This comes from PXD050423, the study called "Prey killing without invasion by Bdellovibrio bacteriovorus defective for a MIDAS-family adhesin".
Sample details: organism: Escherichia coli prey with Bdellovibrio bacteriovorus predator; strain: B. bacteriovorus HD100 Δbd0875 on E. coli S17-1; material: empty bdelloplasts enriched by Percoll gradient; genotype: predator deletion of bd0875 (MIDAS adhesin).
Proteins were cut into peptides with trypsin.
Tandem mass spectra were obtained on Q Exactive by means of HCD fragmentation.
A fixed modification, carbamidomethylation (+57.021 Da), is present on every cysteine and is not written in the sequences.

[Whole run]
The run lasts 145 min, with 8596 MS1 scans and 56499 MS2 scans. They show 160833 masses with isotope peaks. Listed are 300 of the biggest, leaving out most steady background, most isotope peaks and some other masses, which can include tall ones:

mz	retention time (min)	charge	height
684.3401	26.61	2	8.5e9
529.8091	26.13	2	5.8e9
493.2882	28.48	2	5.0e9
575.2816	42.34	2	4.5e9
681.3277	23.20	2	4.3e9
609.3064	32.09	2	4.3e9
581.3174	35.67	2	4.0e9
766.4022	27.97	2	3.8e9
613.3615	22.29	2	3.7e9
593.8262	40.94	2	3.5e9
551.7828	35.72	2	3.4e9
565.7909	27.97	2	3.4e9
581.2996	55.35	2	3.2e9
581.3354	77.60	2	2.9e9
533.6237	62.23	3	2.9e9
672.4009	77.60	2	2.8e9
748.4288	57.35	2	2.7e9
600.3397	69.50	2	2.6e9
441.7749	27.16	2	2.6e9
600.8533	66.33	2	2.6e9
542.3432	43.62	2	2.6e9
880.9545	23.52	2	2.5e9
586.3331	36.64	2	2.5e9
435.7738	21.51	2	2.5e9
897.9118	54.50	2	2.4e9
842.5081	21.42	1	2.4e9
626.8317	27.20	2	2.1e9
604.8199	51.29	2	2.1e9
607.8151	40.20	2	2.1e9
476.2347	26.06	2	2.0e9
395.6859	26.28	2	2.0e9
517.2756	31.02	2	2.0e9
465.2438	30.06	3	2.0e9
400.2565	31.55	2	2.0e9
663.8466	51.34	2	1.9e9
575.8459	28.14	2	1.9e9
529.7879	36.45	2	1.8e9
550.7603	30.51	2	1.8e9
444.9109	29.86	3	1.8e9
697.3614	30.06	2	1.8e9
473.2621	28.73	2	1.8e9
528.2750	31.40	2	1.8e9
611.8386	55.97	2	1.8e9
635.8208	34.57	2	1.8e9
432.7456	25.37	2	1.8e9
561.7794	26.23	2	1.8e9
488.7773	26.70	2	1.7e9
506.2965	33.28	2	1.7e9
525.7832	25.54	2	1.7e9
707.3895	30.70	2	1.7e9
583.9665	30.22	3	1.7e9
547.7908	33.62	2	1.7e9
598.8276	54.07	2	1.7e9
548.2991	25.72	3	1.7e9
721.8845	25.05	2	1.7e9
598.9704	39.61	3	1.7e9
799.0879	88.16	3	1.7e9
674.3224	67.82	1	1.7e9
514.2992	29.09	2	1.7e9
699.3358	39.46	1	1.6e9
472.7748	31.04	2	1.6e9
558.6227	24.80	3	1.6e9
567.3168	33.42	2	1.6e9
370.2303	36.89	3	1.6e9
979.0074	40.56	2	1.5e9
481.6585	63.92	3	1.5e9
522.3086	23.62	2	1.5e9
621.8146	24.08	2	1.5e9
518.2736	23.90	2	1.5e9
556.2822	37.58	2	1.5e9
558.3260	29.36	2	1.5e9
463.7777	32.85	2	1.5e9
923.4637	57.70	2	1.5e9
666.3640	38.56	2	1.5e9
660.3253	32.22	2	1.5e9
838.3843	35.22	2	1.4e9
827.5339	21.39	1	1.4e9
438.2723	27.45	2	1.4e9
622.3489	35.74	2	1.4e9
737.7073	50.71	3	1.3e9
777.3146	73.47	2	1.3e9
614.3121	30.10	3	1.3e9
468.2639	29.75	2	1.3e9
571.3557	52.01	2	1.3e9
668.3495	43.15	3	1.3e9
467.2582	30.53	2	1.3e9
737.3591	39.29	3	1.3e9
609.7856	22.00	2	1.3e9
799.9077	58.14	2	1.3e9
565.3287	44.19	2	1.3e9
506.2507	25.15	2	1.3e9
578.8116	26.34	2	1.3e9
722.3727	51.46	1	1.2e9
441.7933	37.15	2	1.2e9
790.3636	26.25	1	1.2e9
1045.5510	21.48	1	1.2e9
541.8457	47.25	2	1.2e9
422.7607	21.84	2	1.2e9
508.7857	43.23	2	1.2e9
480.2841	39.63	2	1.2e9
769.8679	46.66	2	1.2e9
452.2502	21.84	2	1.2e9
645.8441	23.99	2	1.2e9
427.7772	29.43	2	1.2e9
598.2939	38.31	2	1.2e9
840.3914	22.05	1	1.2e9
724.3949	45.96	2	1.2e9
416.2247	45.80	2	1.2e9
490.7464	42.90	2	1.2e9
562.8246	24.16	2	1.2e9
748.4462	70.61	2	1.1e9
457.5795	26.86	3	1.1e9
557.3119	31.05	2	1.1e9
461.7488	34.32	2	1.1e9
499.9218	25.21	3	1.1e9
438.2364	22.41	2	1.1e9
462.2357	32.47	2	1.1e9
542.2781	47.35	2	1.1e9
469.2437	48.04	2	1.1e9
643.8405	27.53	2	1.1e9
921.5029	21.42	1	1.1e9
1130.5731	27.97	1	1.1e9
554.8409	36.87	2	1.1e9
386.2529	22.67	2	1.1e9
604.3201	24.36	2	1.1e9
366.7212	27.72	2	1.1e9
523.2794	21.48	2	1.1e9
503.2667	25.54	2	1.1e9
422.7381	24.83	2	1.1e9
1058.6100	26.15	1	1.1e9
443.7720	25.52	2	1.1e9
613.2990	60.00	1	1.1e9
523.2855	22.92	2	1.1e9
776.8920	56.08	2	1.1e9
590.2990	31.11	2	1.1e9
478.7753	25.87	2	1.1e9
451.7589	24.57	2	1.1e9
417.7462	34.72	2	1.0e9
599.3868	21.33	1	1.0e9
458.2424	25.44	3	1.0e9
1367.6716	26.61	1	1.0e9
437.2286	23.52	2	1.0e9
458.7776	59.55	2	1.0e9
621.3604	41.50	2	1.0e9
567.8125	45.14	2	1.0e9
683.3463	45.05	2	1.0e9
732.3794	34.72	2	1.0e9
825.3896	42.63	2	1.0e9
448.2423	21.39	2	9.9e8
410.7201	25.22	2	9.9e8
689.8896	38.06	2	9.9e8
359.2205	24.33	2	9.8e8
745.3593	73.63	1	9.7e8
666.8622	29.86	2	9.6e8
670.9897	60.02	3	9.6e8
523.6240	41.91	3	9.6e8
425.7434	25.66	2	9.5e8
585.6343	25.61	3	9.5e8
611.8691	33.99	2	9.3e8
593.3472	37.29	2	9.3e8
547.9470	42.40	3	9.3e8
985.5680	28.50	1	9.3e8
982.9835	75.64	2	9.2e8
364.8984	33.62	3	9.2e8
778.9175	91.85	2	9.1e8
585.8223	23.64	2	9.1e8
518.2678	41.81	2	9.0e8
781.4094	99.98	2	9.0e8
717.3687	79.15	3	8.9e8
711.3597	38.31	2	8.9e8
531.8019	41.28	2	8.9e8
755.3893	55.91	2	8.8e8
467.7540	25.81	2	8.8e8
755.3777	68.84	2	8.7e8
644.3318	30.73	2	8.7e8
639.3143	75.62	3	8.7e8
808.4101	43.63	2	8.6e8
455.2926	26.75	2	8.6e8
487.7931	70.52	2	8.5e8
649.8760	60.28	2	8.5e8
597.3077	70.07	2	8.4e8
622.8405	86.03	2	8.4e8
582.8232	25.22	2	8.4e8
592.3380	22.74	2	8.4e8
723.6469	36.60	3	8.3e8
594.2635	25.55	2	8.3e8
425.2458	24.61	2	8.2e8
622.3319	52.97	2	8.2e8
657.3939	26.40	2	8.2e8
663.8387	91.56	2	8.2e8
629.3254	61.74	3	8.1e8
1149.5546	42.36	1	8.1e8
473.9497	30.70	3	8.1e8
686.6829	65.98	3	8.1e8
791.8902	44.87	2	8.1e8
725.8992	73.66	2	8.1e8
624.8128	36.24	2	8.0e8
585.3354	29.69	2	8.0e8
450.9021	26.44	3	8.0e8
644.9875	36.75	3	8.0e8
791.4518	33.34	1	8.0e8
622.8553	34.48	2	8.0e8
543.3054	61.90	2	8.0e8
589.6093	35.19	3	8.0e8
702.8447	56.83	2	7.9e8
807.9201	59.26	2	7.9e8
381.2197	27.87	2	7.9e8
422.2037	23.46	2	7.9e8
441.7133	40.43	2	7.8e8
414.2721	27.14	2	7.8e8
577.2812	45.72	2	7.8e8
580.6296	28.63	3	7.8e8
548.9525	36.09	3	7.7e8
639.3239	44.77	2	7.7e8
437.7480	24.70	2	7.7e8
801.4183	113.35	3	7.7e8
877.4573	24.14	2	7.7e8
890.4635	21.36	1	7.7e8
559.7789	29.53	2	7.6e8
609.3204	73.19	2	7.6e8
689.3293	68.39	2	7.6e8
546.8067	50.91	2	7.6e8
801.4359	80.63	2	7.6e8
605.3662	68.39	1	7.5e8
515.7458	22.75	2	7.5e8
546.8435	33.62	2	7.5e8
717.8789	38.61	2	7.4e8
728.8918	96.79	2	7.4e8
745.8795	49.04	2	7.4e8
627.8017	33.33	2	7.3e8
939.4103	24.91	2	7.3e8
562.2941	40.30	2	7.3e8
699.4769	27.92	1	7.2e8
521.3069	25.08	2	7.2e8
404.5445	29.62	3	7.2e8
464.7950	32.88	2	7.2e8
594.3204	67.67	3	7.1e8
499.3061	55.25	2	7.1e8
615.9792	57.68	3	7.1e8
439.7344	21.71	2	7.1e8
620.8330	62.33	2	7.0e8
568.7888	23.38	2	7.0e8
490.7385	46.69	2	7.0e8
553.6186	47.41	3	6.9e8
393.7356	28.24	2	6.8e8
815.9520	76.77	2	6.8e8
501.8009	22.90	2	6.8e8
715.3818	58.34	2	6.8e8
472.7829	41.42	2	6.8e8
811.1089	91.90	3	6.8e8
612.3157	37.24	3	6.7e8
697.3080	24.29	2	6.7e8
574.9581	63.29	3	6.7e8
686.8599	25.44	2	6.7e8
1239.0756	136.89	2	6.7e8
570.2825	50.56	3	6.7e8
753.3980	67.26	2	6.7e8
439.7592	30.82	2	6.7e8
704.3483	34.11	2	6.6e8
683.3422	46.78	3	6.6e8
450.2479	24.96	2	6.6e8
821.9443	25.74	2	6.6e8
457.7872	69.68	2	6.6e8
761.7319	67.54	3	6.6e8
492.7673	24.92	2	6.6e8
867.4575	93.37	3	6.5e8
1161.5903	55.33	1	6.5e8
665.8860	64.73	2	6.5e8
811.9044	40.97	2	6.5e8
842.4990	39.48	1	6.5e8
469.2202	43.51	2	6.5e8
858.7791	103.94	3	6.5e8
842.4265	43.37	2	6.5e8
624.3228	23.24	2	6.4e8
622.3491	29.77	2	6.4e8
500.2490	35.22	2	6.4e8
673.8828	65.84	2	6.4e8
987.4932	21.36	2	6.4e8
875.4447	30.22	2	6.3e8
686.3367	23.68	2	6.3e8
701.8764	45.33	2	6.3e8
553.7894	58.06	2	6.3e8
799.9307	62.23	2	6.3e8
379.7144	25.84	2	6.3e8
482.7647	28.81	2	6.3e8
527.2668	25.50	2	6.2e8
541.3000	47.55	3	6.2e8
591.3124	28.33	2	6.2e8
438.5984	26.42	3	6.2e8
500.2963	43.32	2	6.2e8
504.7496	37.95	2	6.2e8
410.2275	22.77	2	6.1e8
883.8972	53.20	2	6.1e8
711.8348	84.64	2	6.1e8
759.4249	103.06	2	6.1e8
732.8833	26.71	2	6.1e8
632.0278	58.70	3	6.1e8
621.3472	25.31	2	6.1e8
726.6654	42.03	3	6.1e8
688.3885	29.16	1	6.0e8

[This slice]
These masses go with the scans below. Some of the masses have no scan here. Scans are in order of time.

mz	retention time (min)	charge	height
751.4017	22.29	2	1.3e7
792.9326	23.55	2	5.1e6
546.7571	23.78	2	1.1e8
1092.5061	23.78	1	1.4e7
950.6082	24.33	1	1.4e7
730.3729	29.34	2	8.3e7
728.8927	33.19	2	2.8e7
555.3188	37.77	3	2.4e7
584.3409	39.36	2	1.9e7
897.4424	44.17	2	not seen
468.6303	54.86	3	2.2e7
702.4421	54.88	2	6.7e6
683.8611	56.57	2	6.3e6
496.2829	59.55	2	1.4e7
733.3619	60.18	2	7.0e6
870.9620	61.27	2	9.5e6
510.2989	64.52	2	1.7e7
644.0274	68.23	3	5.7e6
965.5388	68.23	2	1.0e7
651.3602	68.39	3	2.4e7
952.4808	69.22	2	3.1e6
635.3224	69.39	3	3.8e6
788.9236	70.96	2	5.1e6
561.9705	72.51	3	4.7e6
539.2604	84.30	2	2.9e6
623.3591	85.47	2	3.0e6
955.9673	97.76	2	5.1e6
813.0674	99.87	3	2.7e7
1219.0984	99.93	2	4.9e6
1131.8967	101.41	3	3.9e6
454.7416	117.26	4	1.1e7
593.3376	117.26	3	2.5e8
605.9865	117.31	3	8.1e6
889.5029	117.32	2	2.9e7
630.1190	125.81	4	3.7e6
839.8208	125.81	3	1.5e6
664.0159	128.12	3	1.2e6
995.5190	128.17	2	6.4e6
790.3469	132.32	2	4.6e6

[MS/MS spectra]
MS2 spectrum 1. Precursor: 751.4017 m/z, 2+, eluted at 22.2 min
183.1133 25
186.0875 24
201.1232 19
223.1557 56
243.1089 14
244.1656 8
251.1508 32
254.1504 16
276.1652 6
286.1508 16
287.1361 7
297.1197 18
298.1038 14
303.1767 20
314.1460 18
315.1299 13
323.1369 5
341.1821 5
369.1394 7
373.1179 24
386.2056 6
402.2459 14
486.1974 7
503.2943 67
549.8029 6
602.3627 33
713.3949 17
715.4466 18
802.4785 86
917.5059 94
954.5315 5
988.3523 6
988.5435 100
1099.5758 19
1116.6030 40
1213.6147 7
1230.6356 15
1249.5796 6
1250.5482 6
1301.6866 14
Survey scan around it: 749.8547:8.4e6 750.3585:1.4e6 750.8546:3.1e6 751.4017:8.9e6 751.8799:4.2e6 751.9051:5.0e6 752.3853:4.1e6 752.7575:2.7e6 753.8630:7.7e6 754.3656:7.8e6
Explained peaks: 303.1767 (y2), 402.2459 (y3), 503.2943 (y4), 602.3627 (y5), 715.4466 (y6), 802.4785 (y7), 917.5059 (y8), 988.5435 (y9), 1116.6030 (y10), 1230.6356 (y11), 1301.6866 (y12), 201.1232 (b2), 386.2056 (b4), 286.1508 (y2-NH3), 1099.5758 (y10-NH3), 549.8029 (y10-H2O 2+), 1213.6147 (y11-NH3), 183.1133 (b2-H2O), 254.1504 (b3-H2O), 244.1656 (a3), 186.0875 (int AN), 243.1089 (int NQ), 287.1361 (int TAN), 314.1460 (int ANQ), 315.1299 (int QAD)
Top candidate: VTANQADSLVTVQR
Reliability: 99%
Competing matches: nothing close

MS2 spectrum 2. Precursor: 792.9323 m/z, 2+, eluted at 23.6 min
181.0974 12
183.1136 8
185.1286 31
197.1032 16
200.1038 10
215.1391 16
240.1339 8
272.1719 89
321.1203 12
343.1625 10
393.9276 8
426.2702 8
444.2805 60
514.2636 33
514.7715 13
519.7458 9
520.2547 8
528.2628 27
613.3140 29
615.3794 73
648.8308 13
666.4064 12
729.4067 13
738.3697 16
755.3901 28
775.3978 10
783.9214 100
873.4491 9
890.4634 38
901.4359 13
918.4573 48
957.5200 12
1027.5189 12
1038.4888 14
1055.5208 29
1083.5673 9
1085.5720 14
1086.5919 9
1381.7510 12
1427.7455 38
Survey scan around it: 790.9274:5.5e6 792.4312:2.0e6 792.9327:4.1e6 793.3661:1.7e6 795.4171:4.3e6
Explained peaks: 666.4064 (y6), 957.5200 (y8), 1085.5720 (y9), 1427.7455 (y12), 755.3901 (b6), 918.4573 (b7), 1055.5208 (b8), 528.2628 (b8 2+), 613.3140 (b10 2+), 648.8308 (b11 2+), 197.1032 (b2-NH3), 738.3697 (b6-NH3), 901.4359 (b7-NH3), 1038.4888 (b8-NH3), 519.7458 (b8-NH3 2+), 890.4634 (a7), 1027.5189 (a8), 783.9214 (prec-NH3 2+), 185.1286 (int AL)
Top candidate: RGWVQQYHIGALR selected as M+1
Reliability: 99%
Competing matches: nothing close

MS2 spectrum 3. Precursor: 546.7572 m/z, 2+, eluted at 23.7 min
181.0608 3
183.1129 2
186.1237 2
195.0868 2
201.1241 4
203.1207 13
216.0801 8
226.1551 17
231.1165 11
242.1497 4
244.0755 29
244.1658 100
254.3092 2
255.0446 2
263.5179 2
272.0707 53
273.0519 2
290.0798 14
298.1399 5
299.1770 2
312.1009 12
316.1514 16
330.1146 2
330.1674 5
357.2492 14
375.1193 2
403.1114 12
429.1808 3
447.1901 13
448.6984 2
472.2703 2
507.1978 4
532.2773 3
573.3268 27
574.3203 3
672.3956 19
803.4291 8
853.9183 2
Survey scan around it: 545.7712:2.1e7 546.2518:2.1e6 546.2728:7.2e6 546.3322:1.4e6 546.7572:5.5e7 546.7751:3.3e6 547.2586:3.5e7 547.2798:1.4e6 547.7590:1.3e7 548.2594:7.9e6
Explained peaks: 244.1658 (y2), 357.2492 (y3), 472.2703 (y4), 573.3268 (y5), 672.3956 (y6), 803.4291 (y7), 290.0798 (b2), 226.1551 (y2-H2O), 272.0707 (b2-H2O), 403.1114 (b3-H2O), 183.1129 (int VT-H2O), 201.1241 (int VT), 203.1207 (int MV-CO), 231.1165 (int MV), 298.1399 (int VTD-H2O), 316.1514 (int VTD), 330.1674 (int TDL), 447.1901 (int MVTD)
Top candidate: ECMVTDLPK
Reliability: 99%
Competing matches: nothing close

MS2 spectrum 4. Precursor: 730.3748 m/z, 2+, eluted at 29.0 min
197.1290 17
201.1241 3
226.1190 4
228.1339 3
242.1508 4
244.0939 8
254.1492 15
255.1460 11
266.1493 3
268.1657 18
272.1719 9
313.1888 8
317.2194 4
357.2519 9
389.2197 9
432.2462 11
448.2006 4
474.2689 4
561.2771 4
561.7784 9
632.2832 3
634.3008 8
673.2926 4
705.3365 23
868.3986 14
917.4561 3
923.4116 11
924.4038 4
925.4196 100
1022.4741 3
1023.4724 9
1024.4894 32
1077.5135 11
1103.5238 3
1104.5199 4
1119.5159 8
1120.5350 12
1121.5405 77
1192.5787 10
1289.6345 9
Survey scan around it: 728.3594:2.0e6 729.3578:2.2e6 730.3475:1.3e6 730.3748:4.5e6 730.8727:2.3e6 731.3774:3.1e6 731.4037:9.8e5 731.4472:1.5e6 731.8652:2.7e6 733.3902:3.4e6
Explained peaks: 272.1719 (y2), 474.2689 (y4), 634.3008 (y5), 705.3365 (y6), 868.3986 (y7), 925.4196 (y8), 1024.4894 (y9), 1121.5405 (y10), 561.2771 (y10 2+), 1192.5787 (y11), 1289.6345 (y12), 268.1657 (b3), 255.1460 (y2-NH3), 1103.5238 (y10-H2O), 1104.5199 (y10-NH3), 197.1290 (int PV), 254.1492 (int PVG), 266.1493 (int PAP)
Top candidate: GLPAPVGYACTTPR
Reliability: 99%
Competing matches: nothing close

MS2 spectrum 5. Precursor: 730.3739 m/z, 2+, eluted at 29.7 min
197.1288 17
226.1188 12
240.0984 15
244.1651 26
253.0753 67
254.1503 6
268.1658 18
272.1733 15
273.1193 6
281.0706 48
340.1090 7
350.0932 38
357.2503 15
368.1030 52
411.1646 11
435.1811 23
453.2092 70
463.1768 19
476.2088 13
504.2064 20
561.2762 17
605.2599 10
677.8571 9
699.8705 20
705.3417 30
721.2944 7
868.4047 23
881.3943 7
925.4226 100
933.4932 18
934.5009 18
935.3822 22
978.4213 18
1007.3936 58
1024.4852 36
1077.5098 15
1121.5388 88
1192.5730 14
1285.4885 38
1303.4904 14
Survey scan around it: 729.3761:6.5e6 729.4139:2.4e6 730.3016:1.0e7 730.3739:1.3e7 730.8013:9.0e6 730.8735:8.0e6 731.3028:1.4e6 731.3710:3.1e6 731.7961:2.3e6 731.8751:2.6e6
The same precursor as scan 4. Shared peaks include scan 4's y2, y6, y7, y8, y9, y10, y10 2+ and y11.
Explained peaks: 272.1733 (y2), 705.3417 (y6), 868.4047 (y7), 925.4226 (y8), 1024.4852 (y9), 1121.5388 (y10), 561.2762 (y10 2+), 1192.5730 (y11), 268.1658 (b3), 254.1503 (int PVG)
Top candidate: GLPAPVGYACTTPR
Reliability: 99%
Competing matches: nothing close

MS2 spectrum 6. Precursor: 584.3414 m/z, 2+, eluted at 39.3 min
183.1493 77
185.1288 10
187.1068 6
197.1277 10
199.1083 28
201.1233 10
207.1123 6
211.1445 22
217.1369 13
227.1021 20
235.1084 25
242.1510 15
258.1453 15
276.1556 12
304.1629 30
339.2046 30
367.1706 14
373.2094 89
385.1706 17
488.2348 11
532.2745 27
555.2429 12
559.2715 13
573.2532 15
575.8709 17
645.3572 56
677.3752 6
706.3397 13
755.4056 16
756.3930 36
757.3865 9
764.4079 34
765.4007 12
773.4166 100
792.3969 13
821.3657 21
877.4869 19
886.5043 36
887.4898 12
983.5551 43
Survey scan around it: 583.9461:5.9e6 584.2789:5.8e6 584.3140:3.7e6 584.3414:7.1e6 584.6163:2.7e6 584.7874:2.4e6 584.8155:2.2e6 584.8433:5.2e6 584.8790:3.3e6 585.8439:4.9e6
Explained peaks: 304.1629 (y2), 532.2745 (y4), 645.3572 (y5), 773.4166 (y6), 886.5043 (y7), 983.5551 (y8), 185.1288 (b2), 755.4056 (y6-H2O), 756.3930 (y6-NH3), 339.2046 (int PIQ)
Top candidate: IAPIQIVEER
Reliability: 99%
Competing matches: nothing close

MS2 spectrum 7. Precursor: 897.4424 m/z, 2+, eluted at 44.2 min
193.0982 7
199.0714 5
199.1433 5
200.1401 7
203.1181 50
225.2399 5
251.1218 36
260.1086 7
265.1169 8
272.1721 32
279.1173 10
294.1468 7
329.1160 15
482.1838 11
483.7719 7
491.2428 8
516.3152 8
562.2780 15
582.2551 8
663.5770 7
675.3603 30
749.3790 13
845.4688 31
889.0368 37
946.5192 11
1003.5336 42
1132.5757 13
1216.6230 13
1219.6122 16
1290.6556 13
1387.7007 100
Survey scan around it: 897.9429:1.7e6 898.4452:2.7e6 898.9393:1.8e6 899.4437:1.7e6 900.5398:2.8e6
Explained peaks: 491.2428 (y5), 562.2780 (y6), 675.3603 (y7), 845.4688 (y9), 946.5192 (y10), 1003.5336 (y11), 1132.5757 (y12), 1219.6122 (y13), 1290.6556 (y14), 1387.7007 (y15), 279.1173 (b2), 749.3790 (y16-H2O 2+), 251.1218 (a2), 260.1086 (int MQ)
Top candidate: FMQPASEGTGIIAGGAMR
Reliability: 99%
Competing matches: nothing close

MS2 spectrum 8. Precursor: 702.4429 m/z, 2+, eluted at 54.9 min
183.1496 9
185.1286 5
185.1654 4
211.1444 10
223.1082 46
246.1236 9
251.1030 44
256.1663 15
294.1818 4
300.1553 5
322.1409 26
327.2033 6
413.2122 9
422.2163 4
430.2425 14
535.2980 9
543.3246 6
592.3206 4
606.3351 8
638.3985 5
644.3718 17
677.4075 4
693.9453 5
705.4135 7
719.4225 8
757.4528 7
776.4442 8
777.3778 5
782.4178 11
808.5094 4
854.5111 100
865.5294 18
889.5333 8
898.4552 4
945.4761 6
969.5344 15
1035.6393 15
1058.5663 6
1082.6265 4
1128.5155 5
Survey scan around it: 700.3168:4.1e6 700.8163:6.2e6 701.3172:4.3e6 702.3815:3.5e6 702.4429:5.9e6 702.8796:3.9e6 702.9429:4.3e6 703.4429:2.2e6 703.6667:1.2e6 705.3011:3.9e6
Explained peaks: 638.3985 (y6), 808.5094 (y8), 865.5294 (y9), 1035.6393 (y11), 256.1663 (b3)
Top candidate: VGVIGIGGLGHIAIK
Reliability: 90%
Competing matches: nothing close
Likely also present: SYAIDPITLPSAR, charge 2, m/z 702.38; its peaks: 251.1030 (b2), 322.1409 (b3), 430.2425 (y4), 543.3246 (y5), 644.3718 (y6), 854.5111 (y8), 969.5344 (y9), 1082.6265 (y10)

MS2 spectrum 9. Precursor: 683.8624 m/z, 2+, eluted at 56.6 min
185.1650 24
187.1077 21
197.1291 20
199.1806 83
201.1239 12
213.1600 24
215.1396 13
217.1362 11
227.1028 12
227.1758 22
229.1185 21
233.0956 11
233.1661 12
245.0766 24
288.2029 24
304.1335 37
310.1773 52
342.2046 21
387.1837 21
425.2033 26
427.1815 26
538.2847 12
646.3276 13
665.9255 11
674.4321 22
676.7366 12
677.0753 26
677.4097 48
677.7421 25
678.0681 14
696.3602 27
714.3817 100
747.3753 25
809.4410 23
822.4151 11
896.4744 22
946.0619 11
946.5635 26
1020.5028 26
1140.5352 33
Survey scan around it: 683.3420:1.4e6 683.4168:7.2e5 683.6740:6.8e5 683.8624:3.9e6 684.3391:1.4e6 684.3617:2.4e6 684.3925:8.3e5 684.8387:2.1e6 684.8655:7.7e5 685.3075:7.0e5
Explained peaks: 310.1773 (y2), 425.2033 (y3), 538.2847 (y4), 696.3602 (y6), 809.4410 (y7), 896.4744 (y8), 1140.5352 (y10), 227.1758 (b2), 342.2046 (b3), 199.1806 (a2)
Top candidate: LLDESLSALDYK
Reliability: 99%
Competing matches: nothing close

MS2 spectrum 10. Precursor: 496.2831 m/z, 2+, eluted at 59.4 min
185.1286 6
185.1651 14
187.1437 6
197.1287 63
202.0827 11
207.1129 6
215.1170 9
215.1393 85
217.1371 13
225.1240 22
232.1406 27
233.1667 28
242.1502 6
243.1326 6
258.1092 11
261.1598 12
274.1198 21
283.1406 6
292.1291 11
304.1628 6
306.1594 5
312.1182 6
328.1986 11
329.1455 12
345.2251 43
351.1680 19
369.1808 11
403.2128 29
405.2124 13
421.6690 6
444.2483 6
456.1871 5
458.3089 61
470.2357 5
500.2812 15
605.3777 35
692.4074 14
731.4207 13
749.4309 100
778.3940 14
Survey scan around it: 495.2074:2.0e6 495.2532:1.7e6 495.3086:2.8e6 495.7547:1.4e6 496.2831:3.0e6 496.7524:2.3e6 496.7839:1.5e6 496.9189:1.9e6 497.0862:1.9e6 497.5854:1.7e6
Explained peaks: 232.1406 (y2), 345.2251 (y3), 458.3089 (y4), 605.3777 (y5), 692.4074 (y6), 749.4309 (y7), 243.1326 (b2), 215.1170 (y2-NH3), 328.1986 (y3-NH3), 731.4207 (y7-H2O), 225.1240 (b2-H2O), 369.1808 (b4-H2O), 215.1393 (a2), 233.1667 (int FL-CO), 261.1598 (int FL), 274.1198 (int GSF-H2O), 292.1291 (int GSF), 405.2124 (int IGSF)
Top candidate: EIGSFLLGR
Reliability: 99%
Competing matches: nothing close

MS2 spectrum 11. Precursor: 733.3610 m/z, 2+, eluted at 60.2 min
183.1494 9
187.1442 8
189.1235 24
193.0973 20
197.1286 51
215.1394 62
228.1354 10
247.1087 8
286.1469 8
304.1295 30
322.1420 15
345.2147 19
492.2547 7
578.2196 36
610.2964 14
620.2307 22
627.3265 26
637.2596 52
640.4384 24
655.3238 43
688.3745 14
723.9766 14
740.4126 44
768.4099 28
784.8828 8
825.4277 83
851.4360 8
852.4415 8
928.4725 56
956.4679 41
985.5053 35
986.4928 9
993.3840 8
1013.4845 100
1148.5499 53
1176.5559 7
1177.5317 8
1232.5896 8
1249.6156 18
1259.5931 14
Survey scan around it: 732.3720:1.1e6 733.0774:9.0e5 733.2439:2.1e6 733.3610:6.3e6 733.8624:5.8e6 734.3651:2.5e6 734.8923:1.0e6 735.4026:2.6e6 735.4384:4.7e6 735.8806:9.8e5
Explained peaks: 189.1235 (y2), 492.2547 (b4), 655.3238 (b5), 768.4099 (b6), 825.4277 (b7), 956.4679 (b8), 1013.4845 (b9), 1176.5559 (b10), 1259.5931 (b11-H2O), 627.3265 (a5), 740.4126 (a6), 928.4725 (a8), 304.1295 (int GYT-H2O), 322.1420 (int GYT)
Top candidate: RFTSYIGMGYTAV
Reliability: 99%
Competing matches: nothing close

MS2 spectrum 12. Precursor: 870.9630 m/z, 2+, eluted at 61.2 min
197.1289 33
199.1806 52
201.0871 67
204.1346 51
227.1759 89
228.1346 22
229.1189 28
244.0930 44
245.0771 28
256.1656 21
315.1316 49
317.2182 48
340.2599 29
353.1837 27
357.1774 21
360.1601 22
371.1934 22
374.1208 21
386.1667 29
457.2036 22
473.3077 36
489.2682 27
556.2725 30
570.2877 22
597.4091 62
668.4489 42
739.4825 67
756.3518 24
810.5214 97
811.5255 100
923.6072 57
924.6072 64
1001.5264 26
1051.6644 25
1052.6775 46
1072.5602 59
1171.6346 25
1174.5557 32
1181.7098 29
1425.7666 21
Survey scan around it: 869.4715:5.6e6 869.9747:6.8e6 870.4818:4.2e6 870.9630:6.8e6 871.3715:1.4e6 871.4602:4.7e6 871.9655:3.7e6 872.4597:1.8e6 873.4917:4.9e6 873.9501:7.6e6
Explained peaks: no ion series assigned
Top candidate: no peptide assigned

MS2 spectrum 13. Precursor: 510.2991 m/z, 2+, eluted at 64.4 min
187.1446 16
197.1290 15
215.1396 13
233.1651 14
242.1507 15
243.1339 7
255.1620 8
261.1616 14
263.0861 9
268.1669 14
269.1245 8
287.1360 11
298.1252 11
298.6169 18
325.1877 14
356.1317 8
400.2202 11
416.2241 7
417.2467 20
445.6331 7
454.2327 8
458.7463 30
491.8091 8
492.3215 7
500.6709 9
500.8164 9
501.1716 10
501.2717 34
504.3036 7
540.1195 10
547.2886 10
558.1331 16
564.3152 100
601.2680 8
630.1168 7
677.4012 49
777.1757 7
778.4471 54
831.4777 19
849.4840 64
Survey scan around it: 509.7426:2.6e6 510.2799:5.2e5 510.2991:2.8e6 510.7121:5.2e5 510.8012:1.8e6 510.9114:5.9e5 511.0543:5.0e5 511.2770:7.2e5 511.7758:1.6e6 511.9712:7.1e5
Explained peaks: 417.2467 (y3), 564.3152 (y4), 677.4012 (y5), 778.4471 (y6), 849.4840 (y7), 242.1507 (b3), 287.1360 (y2-NH3), 400.2202 (y3-NH3), 547.2886 (y4-NH3), 831.4777 (y7-H2O), 325.1877 (b4-H2O), 187.1446 (int TI-CO), 197.1290 (int TI-H2O), 215.1396 (int TI), 233.1651 (int IF-CO), 243.1339 (int LE), 261.1616 (int IF)
Top candidate: GLATIFLER
Reliability: 99%
Competing matches: nothing close

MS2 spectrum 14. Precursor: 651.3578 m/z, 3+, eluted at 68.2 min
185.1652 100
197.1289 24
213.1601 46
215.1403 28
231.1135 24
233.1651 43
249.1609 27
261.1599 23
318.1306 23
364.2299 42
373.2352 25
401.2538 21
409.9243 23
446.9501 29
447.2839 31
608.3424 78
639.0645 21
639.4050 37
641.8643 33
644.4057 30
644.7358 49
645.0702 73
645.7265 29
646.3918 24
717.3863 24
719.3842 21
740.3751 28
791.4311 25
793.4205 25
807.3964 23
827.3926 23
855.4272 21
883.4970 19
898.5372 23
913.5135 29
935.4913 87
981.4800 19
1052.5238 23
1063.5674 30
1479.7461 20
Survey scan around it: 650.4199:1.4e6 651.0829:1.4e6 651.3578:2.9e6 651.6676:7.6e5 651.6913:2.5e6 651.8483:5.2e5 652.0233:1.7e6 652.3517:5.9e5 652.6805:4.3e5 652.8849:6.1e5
Explained peaks: no ion series assigned
Top candidate: unassigned

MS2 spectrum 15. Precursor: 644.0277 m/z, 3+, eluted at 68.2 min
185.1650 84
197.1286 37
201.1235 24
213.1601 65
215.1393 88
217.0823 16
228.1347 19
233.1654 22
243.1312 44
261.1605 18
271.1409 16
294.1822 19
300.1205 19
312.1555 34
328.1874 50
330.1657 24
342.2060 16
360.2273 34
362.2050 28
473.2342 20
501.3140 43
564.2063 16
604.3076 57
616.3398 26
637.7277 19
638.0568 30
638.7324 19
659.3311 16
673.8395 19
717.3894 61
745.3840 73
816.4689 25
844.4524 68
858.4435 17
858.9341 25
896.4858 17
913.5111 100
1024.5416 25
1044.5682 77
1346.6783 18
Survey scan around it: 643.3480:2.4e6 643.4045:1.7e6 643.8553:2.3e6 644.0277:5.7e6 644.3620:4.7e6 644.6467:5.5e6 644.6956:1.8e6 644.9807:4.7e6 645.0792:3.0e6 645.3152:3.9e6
Explained peaks: 362.2050 (y4), 604.3076 (y6), 717.3894 (y7), 816.4689 (y8), 913.5111 (y9), 213.1601 (b2), 360.2273 (b3), 473.2342 (y5-NH3), 896.4858 (y9-NH3), 1024.5416 (y10-NH3), 185.1650 (a2), 312.1555 (int ITD-H2O), 330.1657 (int ITD)
Top candidate: LVFITDTVQPVINQGGTK
Reliability: 90%
Competing matches: nothing close

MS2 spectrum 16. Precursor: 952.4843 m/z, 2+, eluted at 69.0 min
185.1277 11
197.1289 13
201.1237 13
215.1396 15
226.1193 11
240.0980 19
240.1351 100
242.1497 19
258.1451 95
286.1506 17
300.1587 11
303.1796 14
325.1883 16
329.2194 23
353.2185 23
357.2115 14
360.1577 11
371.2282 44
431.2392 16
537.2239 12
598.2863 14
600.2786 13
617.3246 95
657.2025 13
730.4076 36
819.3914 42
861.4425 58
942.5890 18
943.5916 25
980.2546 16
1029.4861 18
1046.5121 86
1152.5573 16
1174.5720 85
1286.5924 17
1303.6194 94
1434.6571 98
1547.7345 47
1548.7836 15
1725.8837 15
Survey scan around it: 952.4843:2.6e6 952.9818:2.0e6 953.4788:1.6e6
Explained peaks: 303.1796 (y2), 431.2392 (y3), 617.3246 (y4), 730.4076 (y5), 861.4425 (y6), 1046.5121 (y8), 1303.6194 (y10), 1434.6571 (y11), 1547.7345 (y12), 258.1451 (b3), 357.2115 (b4), 1174.5720 (b11), 286.1506 (y2-NH3), 600.2786 (y4-NH3), 1029.4861 (y8-NH3), 1286.5924 (y10-NH3), 240.1351 (b3-H2O), 329.2194 (a4), 371.2282 (int SAVL)
Top candidate: VSAVLMEQGQMIWQQR
Reliability: 99%
Competing matches: nothing close

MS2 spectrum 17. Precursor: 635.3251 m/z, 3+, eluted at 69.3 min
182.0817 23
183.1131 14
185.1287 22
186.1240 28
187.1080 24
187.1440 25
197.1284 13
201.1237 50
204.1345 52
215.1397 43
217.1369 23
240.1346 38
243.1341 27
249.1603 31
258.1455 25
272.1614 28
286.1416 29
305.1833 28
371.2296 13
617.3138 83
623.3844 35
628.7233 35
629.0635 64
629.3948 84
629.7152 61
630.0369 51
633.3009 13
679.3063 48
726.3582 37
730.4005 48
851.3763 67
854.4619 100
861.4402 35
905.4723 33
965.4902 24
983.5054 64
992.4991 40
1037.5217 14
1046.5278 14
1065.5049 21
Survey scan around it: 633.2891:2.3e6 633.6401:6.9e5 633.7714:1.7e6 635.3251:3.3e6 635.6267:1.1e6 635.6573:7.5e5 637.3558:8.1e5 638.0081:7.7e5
Same neutral mass as scan 16, at another charge and at about the same time. Shared peaks include scan 16's b3, y4, y5, y6 and y8.
Explained peaks: 617.3138 (y4), 730.4005 (y5), 861.4402 (y6), 1046.5278 (y8), 187.1080 (b2), 258.1455 (b3), 240.1346 (b3-H2O)
Top candidate: VSAVLMEQGQMIWQQR
Reliability: 90%
Competing matches: nothing close

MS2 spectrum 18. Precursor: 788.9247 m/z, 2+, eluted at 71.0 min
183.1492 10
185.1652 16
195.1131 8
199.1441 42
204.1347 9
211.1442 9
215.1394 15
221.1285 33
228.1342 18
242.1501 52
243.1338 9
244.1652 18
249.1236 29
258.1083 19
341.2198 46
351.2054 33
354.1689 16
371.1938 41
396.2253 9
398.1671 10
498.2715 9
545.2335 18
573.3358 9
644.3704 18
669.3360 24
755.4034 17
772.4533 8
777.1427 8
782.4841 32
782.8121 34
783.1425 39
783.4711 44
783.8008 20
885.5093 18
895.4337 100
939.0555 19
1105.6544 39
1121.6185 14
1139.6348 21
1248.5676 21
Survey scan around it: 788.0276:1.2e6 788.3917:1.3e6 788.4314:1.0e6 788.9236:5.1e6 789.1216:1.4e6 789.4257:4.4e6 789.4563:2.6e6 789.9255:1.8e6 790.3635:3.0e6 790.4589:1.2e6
Explained peaks: 204.1347 (y2), 351.2054 (y3), 498.2715 (y4), 669.3360 (y6), 895.4337 (y8), 199.1441 (b2), 341.2198 (int VLQ), 371.1938 (int LQE), 398.1671 (int PEGN), 545.2335 (int PEGNF)
Top candidate: VVLQEIPEGNFFGK
Reliability: 85%
Competing matches: nothing close

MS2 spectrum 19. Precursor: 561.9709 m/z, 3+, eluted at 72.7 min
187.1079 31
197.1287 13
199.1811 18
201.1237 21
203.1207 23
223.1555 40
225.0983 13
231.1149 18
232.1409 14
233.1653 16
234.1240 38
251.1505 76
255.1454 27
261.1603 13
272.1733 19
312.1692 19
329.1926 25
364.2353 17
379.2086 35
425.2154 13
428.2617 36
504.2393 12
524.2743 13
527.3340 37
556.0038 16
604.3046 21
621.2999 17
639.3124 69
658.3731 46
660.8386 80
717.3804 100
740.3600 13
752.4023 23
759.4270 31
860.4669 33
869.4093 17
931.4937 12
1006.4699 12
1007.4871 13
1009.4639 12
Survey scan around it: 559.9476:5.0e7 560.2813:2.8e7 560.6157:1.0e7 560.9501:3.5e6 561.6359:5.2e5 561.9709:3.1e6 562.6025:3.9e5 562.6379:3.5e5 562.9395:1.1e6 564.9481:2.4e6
Explained peaks: no ion series assigned
Top candidate: unassigned

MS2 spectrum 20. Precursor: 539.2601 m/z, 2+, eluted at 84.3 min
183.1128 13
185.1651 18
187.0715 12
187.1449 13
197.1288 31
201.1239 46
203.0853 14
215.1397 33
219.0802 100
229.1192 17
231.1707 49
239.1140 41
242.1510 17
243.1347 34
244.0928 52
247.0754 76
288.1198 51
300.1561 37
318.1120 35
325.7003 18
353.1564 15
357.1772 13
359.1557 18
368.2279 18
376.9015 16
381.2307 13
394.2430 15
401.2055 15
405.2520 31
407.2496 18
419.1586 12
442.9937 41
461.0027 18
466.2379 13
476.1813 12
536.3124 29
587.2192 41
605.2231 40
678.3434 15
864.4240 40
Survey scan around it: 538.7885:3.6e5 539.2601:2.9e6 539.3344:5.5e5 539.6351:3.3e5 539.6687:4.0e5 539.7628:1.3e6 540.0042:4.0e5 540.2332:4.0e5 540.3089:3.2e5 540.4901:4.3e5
Explained peaks: 231.1707 (y2), 247.0754 (b2), 318.1120 (b3), 419.1586 (b4), 476.1813 (b5), 605.2231 (b6), 587.2192 (b6-H2O), 219.0802 (a2), 288.1198 (int TGE), 300.1561 (int GEI), 359.1557 (int ATGE), 401.2055 (int TGEI)
Top candidate: DMATGEIEVL
Reliability: 99%
Competing matches: nothing close

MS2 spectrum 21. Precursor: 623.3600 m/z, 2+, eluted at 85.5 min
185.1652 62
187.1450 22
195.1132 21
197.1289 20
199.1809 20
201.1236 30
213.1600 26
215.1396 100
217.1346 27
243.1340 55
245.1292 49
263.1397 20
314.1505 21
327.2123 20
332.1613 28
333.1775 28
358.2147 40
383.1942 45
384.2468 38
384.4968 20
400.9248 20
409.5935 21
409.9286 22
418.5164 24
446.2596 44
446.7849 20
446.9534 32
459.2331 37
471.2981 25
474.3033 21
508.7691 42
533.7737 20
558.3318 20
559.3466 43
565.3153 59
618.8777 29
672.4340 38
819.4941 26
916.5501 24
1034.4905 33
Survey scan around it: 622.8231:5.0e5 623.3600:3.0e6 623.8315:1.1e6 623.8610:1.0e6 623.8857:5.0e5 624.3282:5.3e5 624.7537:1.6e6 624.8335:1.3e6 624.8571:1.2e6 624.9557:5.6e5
Explained peaks: 333.1775 (y3), 446.2596 (y4), 559.3466 (y5), 672.4340 (y6), 819.4941 (y7), 916.5501 (y8), 243.1340 (b2), 215.1396 (a2), 314.1505 (int SPF-H2O), 332.1613 (int SPF), 358.2147 (int PFI), 471.2981 (int PFIL)
Top candidate: LESPFILLADK
Reliability: 99%
Competing matches: nothing close

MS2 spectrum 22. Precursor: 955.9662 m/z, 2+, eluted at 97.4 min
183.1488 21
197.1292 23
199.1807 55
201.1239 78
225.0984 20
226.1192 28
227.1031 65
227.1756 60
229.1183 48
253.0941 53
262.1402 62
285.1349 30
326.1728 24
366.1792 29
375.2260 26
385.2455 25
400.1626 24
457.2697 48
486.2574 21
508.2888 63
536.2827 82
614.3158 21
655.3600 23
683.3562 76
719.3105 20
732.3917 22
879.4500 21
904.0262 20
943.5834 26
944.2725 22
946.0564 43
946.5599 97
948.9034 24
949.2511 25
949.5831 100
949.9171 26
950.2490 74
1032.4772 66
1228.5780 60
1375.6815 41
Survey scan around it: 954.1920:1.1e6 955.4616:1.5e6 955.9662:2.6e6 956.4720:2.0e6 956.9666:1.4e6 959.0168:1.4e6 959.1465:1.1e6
Explained peaks: 262.1402 (y2), 375.2260 (y3), 732.3917 (y6), 879.4500 (y7), 1228.5780 (y10), 536.2827 (b5), 683.3562 (b6), 1032.4772 (b9), 486.2574 (y4-NH3), 614.3158 (y5-NH3), 508.2888 (a5), 655.3600 (a6), 366.1792 (int LDH), 400.1626 (int DHF)
Top candidate: AVLDHFFSDFTQQLDK
Reliability: 90%
Competing matches: nothing close

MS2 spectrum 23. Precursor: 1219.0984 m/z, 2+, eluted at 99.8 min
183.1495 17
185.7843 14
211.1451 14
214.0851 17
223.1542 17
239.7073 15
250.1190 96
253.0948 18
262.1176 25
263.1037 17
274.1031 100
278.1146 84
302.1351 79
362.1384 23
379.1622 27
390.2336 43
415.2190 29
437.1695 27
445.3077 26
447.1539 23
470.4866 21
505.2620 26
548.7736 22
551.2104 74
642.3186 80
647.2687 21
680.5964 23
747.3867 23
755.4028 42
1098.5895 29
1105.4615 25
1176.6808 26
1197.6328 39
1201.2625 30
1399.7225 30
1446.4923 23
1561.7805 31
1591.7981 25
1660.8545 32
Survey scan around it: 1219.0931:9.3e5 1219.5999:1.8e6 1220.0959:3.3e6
Explained peaks: 390.2336 (y4), 505.2620 (y5), 642.3186 (y6), 755.4028 (y7), 1098.5895 (y10), 1399.7225 (y13), 278.1146 (b2), 379.1622 (b3), 551.2104 (b5), 362.1384 (b3-NH3), 647.2687 (b6-NH3), 250.1190 (a2), 253.0948 (int HD), 262.1176 (int NF), 274.1031 (int TGD), 302.1351 (int ETA), 415.2190 (int ATEL), 437.1695 (int YTGD)
Top candidate: NYTGDILNFETATELLHDSGVK
Reliability: 90%
Competing matches: nothing close

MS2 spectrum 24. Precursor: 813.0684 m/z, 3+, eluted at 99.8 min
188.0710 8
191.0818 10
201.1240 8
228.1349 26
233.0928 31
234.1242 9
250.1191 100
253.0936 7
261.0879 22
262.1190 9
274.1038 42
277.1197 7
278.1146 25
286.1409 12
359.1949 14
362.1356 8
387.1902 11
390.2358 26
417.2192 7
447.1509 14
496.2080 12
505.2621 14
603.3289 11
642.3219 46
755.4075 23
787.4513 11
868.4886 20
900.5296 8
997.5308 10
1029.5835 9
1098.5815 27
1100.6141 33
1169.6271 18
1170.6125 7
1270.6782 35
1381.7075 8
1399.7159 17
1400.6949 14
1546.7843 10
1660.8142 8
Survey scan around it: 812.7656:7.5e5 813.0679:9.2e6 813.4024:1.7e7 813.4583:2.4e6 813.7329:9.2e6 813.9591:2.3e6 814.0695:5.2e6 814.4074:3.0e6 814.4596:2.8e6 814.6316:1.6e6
Same neutral mass as scan 23, in a different charge state and at about the same time. Recurring here: that scan's b2, y4, y5, y6, y7, y10 and y13.
Explained peaks: 390.2358 (y4), 505.2621 (y5), 642.3219 (y6), 755.4075 (y7), 868.4886 (y8), 997.5308 (y9), 1098.5815 (y10), 1169.6271 (y11), 1270.6782 (y12), 1399.7159 (y13), 1546.7843 (y14), 1660.8142 (y15), 278.1146 (b2), 1381.7075 (y13-H2O), 261.0879 (b2-NH3), 362.1356 (b3-NH3), 250.1191 (a2), 228.1349 (int LN), 234.1242 (int NF-CO), 253.0936 (int HD), 262.1190 (int NF), 274.1038 (int TGD), 277.1197 (int FE), 286.1409 (int GDI), 387.1902 (int TGDI)
Top candidate: NYTGDILNFETATELLHDSGVK
Reliability: 99%
Competing matches: nothing close

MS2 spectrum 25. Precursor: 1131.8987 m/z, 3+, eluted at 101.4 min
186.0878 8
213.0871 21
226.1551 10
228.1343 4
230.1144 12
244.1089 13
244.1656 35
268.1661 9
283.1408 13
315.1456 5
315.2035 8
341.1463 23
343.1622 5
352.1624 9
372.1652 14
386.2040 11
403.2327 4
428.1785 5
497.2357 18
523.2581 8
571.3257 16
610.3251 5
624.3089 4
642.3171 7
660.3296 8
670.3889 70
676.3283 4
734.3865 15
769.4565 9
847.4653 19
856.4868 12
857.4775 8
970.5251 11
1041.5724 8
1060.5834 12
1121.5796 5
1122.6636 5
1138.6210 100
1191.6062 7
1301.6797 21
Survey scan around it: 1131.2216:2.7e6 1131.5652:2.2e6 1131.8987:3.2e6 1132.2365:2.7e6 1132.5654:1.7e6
Explained peaks: 244.1656 (y2), 315.2035 (y3), 571.3257 (y6), 734.3865 (y7), 847.4653 (y8), 1060.5834 (y10), 1191.6062 (y11), 660.3296 (b6), 226.1551 (y2-H2O), 642.3171 (b6-H2O), 341.1463 (int QPD), 497.2357 (int PDVGQ)
Top candidate: WTSTAIITQPDVGQIAGYN[Deamidated]NAMNVIYGQAAPK
Reliability: 35%
Competing matches: WTSTAIITQPDVGQIAGYNN[Deamidated]AMNVIYGQAAPK (confidence 30%); WTSTAIITQ[Deamidated]PDVGQIAGYNNAMNVIYGQAAPK (confidence 10%); WTSTAIITQPDVGQ[Deamidated]IAGYNNAMNVIYGQAAPK (confidence 10%)

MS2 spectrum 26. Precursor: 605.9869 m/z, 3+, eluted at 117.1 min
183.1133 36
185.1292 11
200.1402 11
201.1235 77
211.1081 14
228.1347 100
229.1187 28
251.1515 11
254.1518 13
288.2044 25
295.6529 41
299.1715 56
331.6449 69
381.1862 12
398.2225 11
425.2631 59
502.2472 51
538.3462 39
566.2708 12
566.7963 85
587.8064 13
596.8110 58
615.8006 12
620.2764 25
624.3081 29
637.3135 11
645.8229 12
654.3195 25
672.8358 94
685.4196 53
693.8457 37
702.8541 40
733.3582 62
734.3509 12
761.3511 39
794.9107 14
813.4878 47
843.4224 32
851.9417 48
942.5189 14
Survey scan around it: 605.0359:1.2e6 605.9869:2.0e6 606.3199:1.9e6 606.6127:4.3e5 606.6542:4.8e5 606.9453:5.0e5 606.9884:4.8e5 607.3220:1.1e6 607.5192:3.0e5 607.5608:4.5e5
Explained peaks: 288.2044 (y2), 425.2631 (y3), 538.3462 (y4), 685.4196 (y5), 813.4878 (y6), 942.5189 (y7), 654.3195 (y10 2+), 702.8541 (y11 2+), 794.9107 (y13 2+), 851.9417 (y14 2+), 228.1347 (b2), 299.1715 (b3), 761.3511 (b7), 645.8229 (y10-NH3 2+), 693.8457 (y11-H2O 2+), 843.4224 (y14-NH3 2+), 211.1081 (b2-NH3), 200.1402 (a2), 733.3582 (a7), 185.1292 (int AL), 251.1515 (int IH), 398.2225 (int FIH)
Top candidate: LNALPDVLEQFIHLR with a calcium ion in place of two protons (+37.947 Da) (unlocalised)
Reliability: 90%
Competing matches: nothing close

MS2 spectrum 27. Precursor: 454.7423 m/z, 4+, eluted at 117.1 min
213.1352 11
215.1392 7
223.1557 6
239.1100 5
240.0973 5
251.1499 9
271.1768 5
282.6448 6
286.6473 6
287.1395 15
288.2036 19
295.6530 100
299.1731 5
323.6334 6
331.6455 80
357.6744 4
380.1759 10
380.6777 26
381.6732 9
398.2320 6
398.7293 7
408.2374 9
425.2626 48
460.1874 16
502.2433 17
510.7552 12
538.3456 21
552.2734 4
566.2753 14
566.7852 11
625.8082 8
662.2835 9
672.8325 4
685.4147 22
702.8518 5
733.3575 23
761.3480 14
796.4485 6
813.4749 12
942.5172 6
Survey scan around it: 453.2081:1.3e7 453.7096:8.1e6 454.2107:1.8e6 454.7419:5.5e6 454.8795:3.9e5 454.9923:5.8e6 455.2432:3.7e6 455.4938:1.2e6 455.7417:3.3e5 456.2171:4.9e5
The same neutral mass as scan 26, at another charge and at about the same time. Recurring here: scan 26's b7, y2, y3, y4, y5, y6, y7 and y11 2+.
Explained peaks: 288.2036 (y2), 425.2626 (y3), 213.1352 (y3 2+), 538.3456 (y4), 685.4147 (y5), 813.4749 (y6), 942.5172 (y7), 702.8518 (y11 2+), 299.1731 (b3), 662.2835 (b6), 761.3480 (b7), 408.2374 (y3-NH3), 796.4485 (y6-NH3), 398.7293 (y6-NH3 2+), 271.1768 (a3), 733.3575 (a7)
Top candidate: LNALPDVLEQFIHLR with a calcium ion in place of two protons (+37.947 Da); the site is not settled
Reliability: 90%
Competing matches: nothing close

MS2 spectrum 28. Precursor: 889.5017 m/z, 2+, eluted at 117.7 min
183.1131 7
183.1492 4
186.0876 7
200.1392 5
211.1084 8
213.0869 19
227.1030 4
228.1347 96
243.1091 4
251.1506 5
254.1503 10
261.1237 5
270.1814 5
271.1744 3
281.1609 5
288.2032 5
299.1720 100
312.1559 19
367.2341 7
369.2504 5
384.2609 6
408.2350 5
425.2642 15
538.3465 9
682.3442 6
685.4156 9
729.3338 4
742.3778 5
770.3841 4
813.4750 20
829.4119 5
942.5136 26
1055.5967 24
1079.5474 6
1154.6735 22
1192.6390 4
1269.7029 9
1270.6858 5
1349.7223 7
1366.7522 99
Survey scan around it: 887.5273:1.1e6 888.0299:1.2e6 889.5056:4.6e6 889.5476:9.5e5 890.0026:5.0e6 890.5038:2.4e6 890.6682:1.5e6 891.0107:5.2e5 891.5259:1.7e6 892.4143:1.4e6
Compared with scan 26, the neutral mass is about 37.95 Da lighter. Shared peaks include that scan's b2, b3, y2, y3, y4, y5, y6 and y7.
Explained peaks: 288.2032 (y2), 425.2642 (y3), 538.3465 (y4), 685.4156 (y5), 813.4750 (y6), 942.5136 (y7), 1055.5967 (y8), 1154.6735 (y9), 1269.7029 (y10), 1366.7522 (y11), 228.1347 (b2), 299.1720 (b3), 408.2350 (y3-NH3), 1349.7223 (y11-NH3), 211.1084 (b2-NH3), 281.1609 (b3-H2O), 200.1392 (a2), 271.1744 (a3), 186.0876 (int NA), 213.0869 (int PD), 251.1506 (int IH), 312.1559 (int PDV), 682.3442 (int PDVLEQ)
Top candidate: LNALPDVLEQFIHLR
Reliability: 99%
Competing matches: nothing close

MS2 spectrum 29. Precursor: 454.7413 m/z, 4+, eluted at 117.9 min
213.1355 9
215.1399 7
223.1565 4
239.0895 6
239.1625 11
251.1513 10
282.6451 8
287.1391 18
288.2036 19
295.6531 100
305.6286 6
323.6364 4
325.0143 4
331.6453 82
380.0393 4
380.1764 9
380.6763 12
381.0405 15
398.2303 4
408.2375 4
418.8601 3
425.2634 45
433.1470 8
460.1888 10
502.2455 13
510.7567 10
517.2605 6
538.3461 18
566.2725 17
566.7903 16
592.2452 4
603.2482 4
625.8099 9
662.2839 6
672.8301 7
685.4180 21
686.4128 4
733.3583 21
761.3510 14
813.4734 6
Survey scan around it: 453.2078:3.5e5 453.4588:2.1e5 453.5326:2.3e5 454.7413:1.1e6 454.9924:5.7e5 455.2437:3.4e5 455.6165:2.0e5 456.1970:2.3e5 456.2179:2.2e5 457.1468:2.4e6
Same neutral mass as scan 26, in a different charge state. Recurring here: that scan's b7, y2, y3, y4, y5 and y6.
Explained peaks: 288.2036 (y2), 425.2634 (y3), 213.1355 (y3 2+), 538.3461 (y4), 685.4180 (y5), 813.4734 (y6), 662.2839 (b6), 761.3510 (b7), 408.2375 (y3-NH3), 733.3583 (a7)
Top candidate: LNALPDVLEQFIHLR + a calcium ion in place of two protons (+37.947 Da) (site open)
Reliability: 90%
Competing matches: nothing close

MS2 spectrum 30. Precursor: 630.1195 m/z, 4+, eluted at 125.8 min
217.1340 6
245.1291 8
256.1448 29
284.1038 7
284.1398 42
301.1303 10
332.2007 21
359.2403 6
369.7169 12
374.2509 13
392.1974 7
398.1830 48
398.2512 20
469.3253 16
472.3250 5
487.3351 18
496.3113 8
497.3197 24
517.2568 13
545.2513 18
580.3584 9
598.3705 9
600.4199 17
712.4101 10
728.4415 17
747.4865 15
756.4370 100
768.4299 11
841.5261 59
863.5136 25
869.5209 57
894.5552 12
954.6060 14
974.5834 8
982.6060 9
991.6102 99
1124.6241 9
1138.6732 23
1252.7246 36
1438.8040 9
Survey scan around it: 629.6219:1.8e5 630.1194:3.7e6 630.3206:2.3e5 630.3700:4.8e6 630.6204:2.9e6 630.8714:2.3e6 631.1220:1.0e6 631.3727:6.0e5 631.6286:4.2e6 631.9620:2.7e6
Explained peaks: 374.2509 (y3), 487.3351 (y4), 600.4199 (y5), 747.4865 (y6), 894.5552 (y7), 991.6102 (y8), 496.3113 (y8 2+), 1138.6732 (y9), 1252.7246 (y10), 1438.8040 (y11), 768.4299 (y12 2+), 398.2512 (b4), 497.3197 (b5), 598.3705 (b6), 756.4370 (b8), 869.5209 (b9), 982.6060 (b10), 469.3253 (y4-H2O), 974.5834 (y8-NH3), 580.3584 (b6-H2O), 369.7169 (b8-H2O 2+), 728.4415 (a8), 841.5261 (a9), 954.6060 (a10), 217.1340 (int FP-CO), 245.1291 (int FP), 256.1448 (int PW-CO), 284.1398 (int PW), 301.1303 (int WN), 392.1974 (int FPF), 398.1830 (int PWN), 545.2513 (int PWNF)
Top candidate: RALGVTTGILPWNFPFFLIARK
Reliability: 99%
Competing matches: nothing close

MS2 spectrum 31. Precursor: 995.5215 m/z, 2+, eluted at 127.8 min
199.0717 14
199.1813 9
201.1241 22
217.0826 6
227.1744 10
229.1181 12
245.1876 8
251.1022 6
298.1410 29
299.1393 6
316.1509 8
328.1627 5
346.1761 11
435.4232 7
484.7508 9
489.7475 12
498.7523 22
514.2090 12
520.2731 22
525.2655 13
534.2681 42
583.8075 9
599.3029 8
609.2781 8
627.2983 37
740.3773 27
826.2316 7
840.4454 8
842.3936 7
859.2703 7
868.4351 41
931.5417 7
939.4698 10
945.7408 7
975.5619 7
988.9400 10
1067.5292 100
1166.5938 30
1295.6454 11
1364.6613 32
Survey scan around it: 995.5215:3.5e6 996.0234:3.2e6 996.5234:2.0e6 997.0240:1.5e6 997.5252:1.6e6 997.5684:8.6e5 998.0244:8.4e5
Explained peaks: 245.1876 (y2), 514.2090 (b5), 627.2983 (b6), 740.3773 (b7), 868.4351 (b9), 939.4698 (b10), 498.7523 (b11 2+), 1067.5292 (b12), 534.2681 (b12 2+), 1166.5938 (b13), 583.8075 (b13 2+), 1295.6454 (b14), 227.1744 (y2-H2O), 609.2781 (b6-H2O), 489.7475 (b11-H2O 2+), 525.2655 (b12-H2O 2+), 1364.6613 (b15-H2O), 840.4454 (a9), 199.0717 (int ES-H2O), 201.1241 (int SI), 217.0826 (int ES), 229.1181 (int VE), 251.1022 (int YS), 298.1410 (int VES-H2O), 316.1509 (int VES)
Top candidate: SMTGHLLGAAGAVESIYSIL
Reliability: 99%
Competing matches: nothing close

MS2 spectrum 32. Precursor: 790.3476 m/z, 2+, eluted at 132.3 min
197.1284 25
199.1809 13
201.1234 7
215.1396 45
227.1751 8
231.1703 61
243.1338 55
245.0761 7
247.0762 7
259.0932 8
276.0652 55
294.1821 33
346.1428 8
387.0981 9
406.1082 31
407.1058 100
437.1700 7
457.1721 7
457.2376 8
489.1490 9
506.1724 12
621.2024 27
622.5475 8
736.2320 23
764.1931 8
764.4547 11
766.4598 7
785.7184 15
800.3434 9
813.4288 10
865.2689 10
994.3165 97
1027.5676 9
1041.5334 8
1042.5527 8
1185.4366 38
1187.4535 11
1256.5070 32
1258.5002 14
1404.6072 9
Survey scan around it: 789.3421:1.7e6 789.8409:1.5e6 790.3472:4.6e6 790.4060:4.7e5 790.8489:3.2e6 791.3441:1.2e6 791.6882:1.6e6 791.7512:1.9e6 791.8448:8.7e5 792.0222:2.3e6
Explained peaks: 231.1703 (y2), 276.0652 (b2), 407.1058 (b3), 506.1724 (b4), 621.2024 (b5), 736.2320 (b6), 865.2689 (b7), 994.3165 (b8), 199.1809 (int LL-CO), 215.1396 (int EL-CO), 227.1751 (int LL), 243.1338 (int EL), 245.0761 (int DE), 247.0762 (int DM), 259.0932 (int EE), 346.1428 (int DMV), 489.1490 (int DDEE)
Top candidate: CDMVDDEELLELV
Reliability: 99%
Competing matches: nothing close

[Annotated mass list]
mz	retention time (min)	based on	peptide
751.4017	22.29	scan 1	VTANQADSLVTVQR
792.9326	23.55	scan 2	RGWVQQYHIGALR selected as M+1
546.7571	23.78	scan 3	ECMVTDLPK
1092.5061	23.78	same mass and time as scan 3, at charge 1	ECMVTDLPK
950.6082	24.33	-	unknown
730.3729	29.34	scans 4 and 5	GLPAPVGYACTTPR
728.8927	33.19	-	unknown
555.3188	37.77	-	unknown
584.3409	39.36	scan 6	IAPIQIVEER
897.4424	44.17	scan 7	FMQPASEGTGIIAGGAMR
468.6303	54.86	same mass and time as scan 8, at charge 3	VGVIGIGGLGHIAIK
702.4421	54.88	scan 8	VGVIGIGGLGHIAIK
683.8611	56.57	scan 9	LLDESLSALDYK
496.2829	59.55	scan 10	EIGSFLLGR
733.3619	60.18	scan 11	RFTSYIGMGYTAV
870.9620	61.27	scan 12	unknown
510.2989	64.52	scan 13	GLATIFLER
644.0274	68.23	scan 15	LVFITDTVQPVINQGGTK
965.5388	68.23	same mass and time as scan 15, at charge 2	LVFITDTVQPVINQGGTK
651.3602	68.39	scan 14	unknown
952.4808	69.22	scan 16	VSAVLMEQGQMIWQQR
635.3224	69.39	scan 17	VSAVLMEQGQMIWQQR
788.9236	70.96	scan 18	VVLQEIPEGNFFGK
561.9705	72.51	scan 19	unknown
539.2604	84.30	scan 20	DMATGEIEVL
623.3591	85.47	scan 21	LESPFILLADK
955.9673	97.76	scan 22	AVLDHFFSDFTQQLDK
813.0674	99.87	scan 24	NYTGDILNFETATELLHDSGVK
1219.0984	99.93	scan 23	NYTGDILNFETATELLHDSGVK
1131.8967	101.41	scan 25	WTSTAIITQPDVGQIAGYN[Deamidated]NAMNVIYGQAAPK (uncertain)
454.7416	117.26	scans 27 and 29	LNALPDVLEQFIHLR, carrying a calcium ion in place of two protons (+37.947 Da) at an undetermined site
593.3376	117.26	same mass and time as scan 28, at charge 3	LNALPDVLEQFIHLR
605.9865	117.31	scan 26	LNALPDVLEQFIHLR + a calcium ion in place of two protons (+37.947 Da) (site open)
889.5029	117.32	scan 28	LNALPDVLEQFIHLR
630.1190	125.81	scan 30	RALGVTTGILPWNFPFFLIARK
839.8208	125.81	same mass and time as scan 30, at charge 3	RALGVTTGILPWNFPFFLIARK
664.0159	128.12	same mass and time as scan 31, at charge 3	SMTGHLLGAAGAVESIYSIL
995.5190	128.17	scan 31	SMTGHLLGAAGAVESIYSIL
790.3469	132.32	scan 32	CDMVDDEELLELV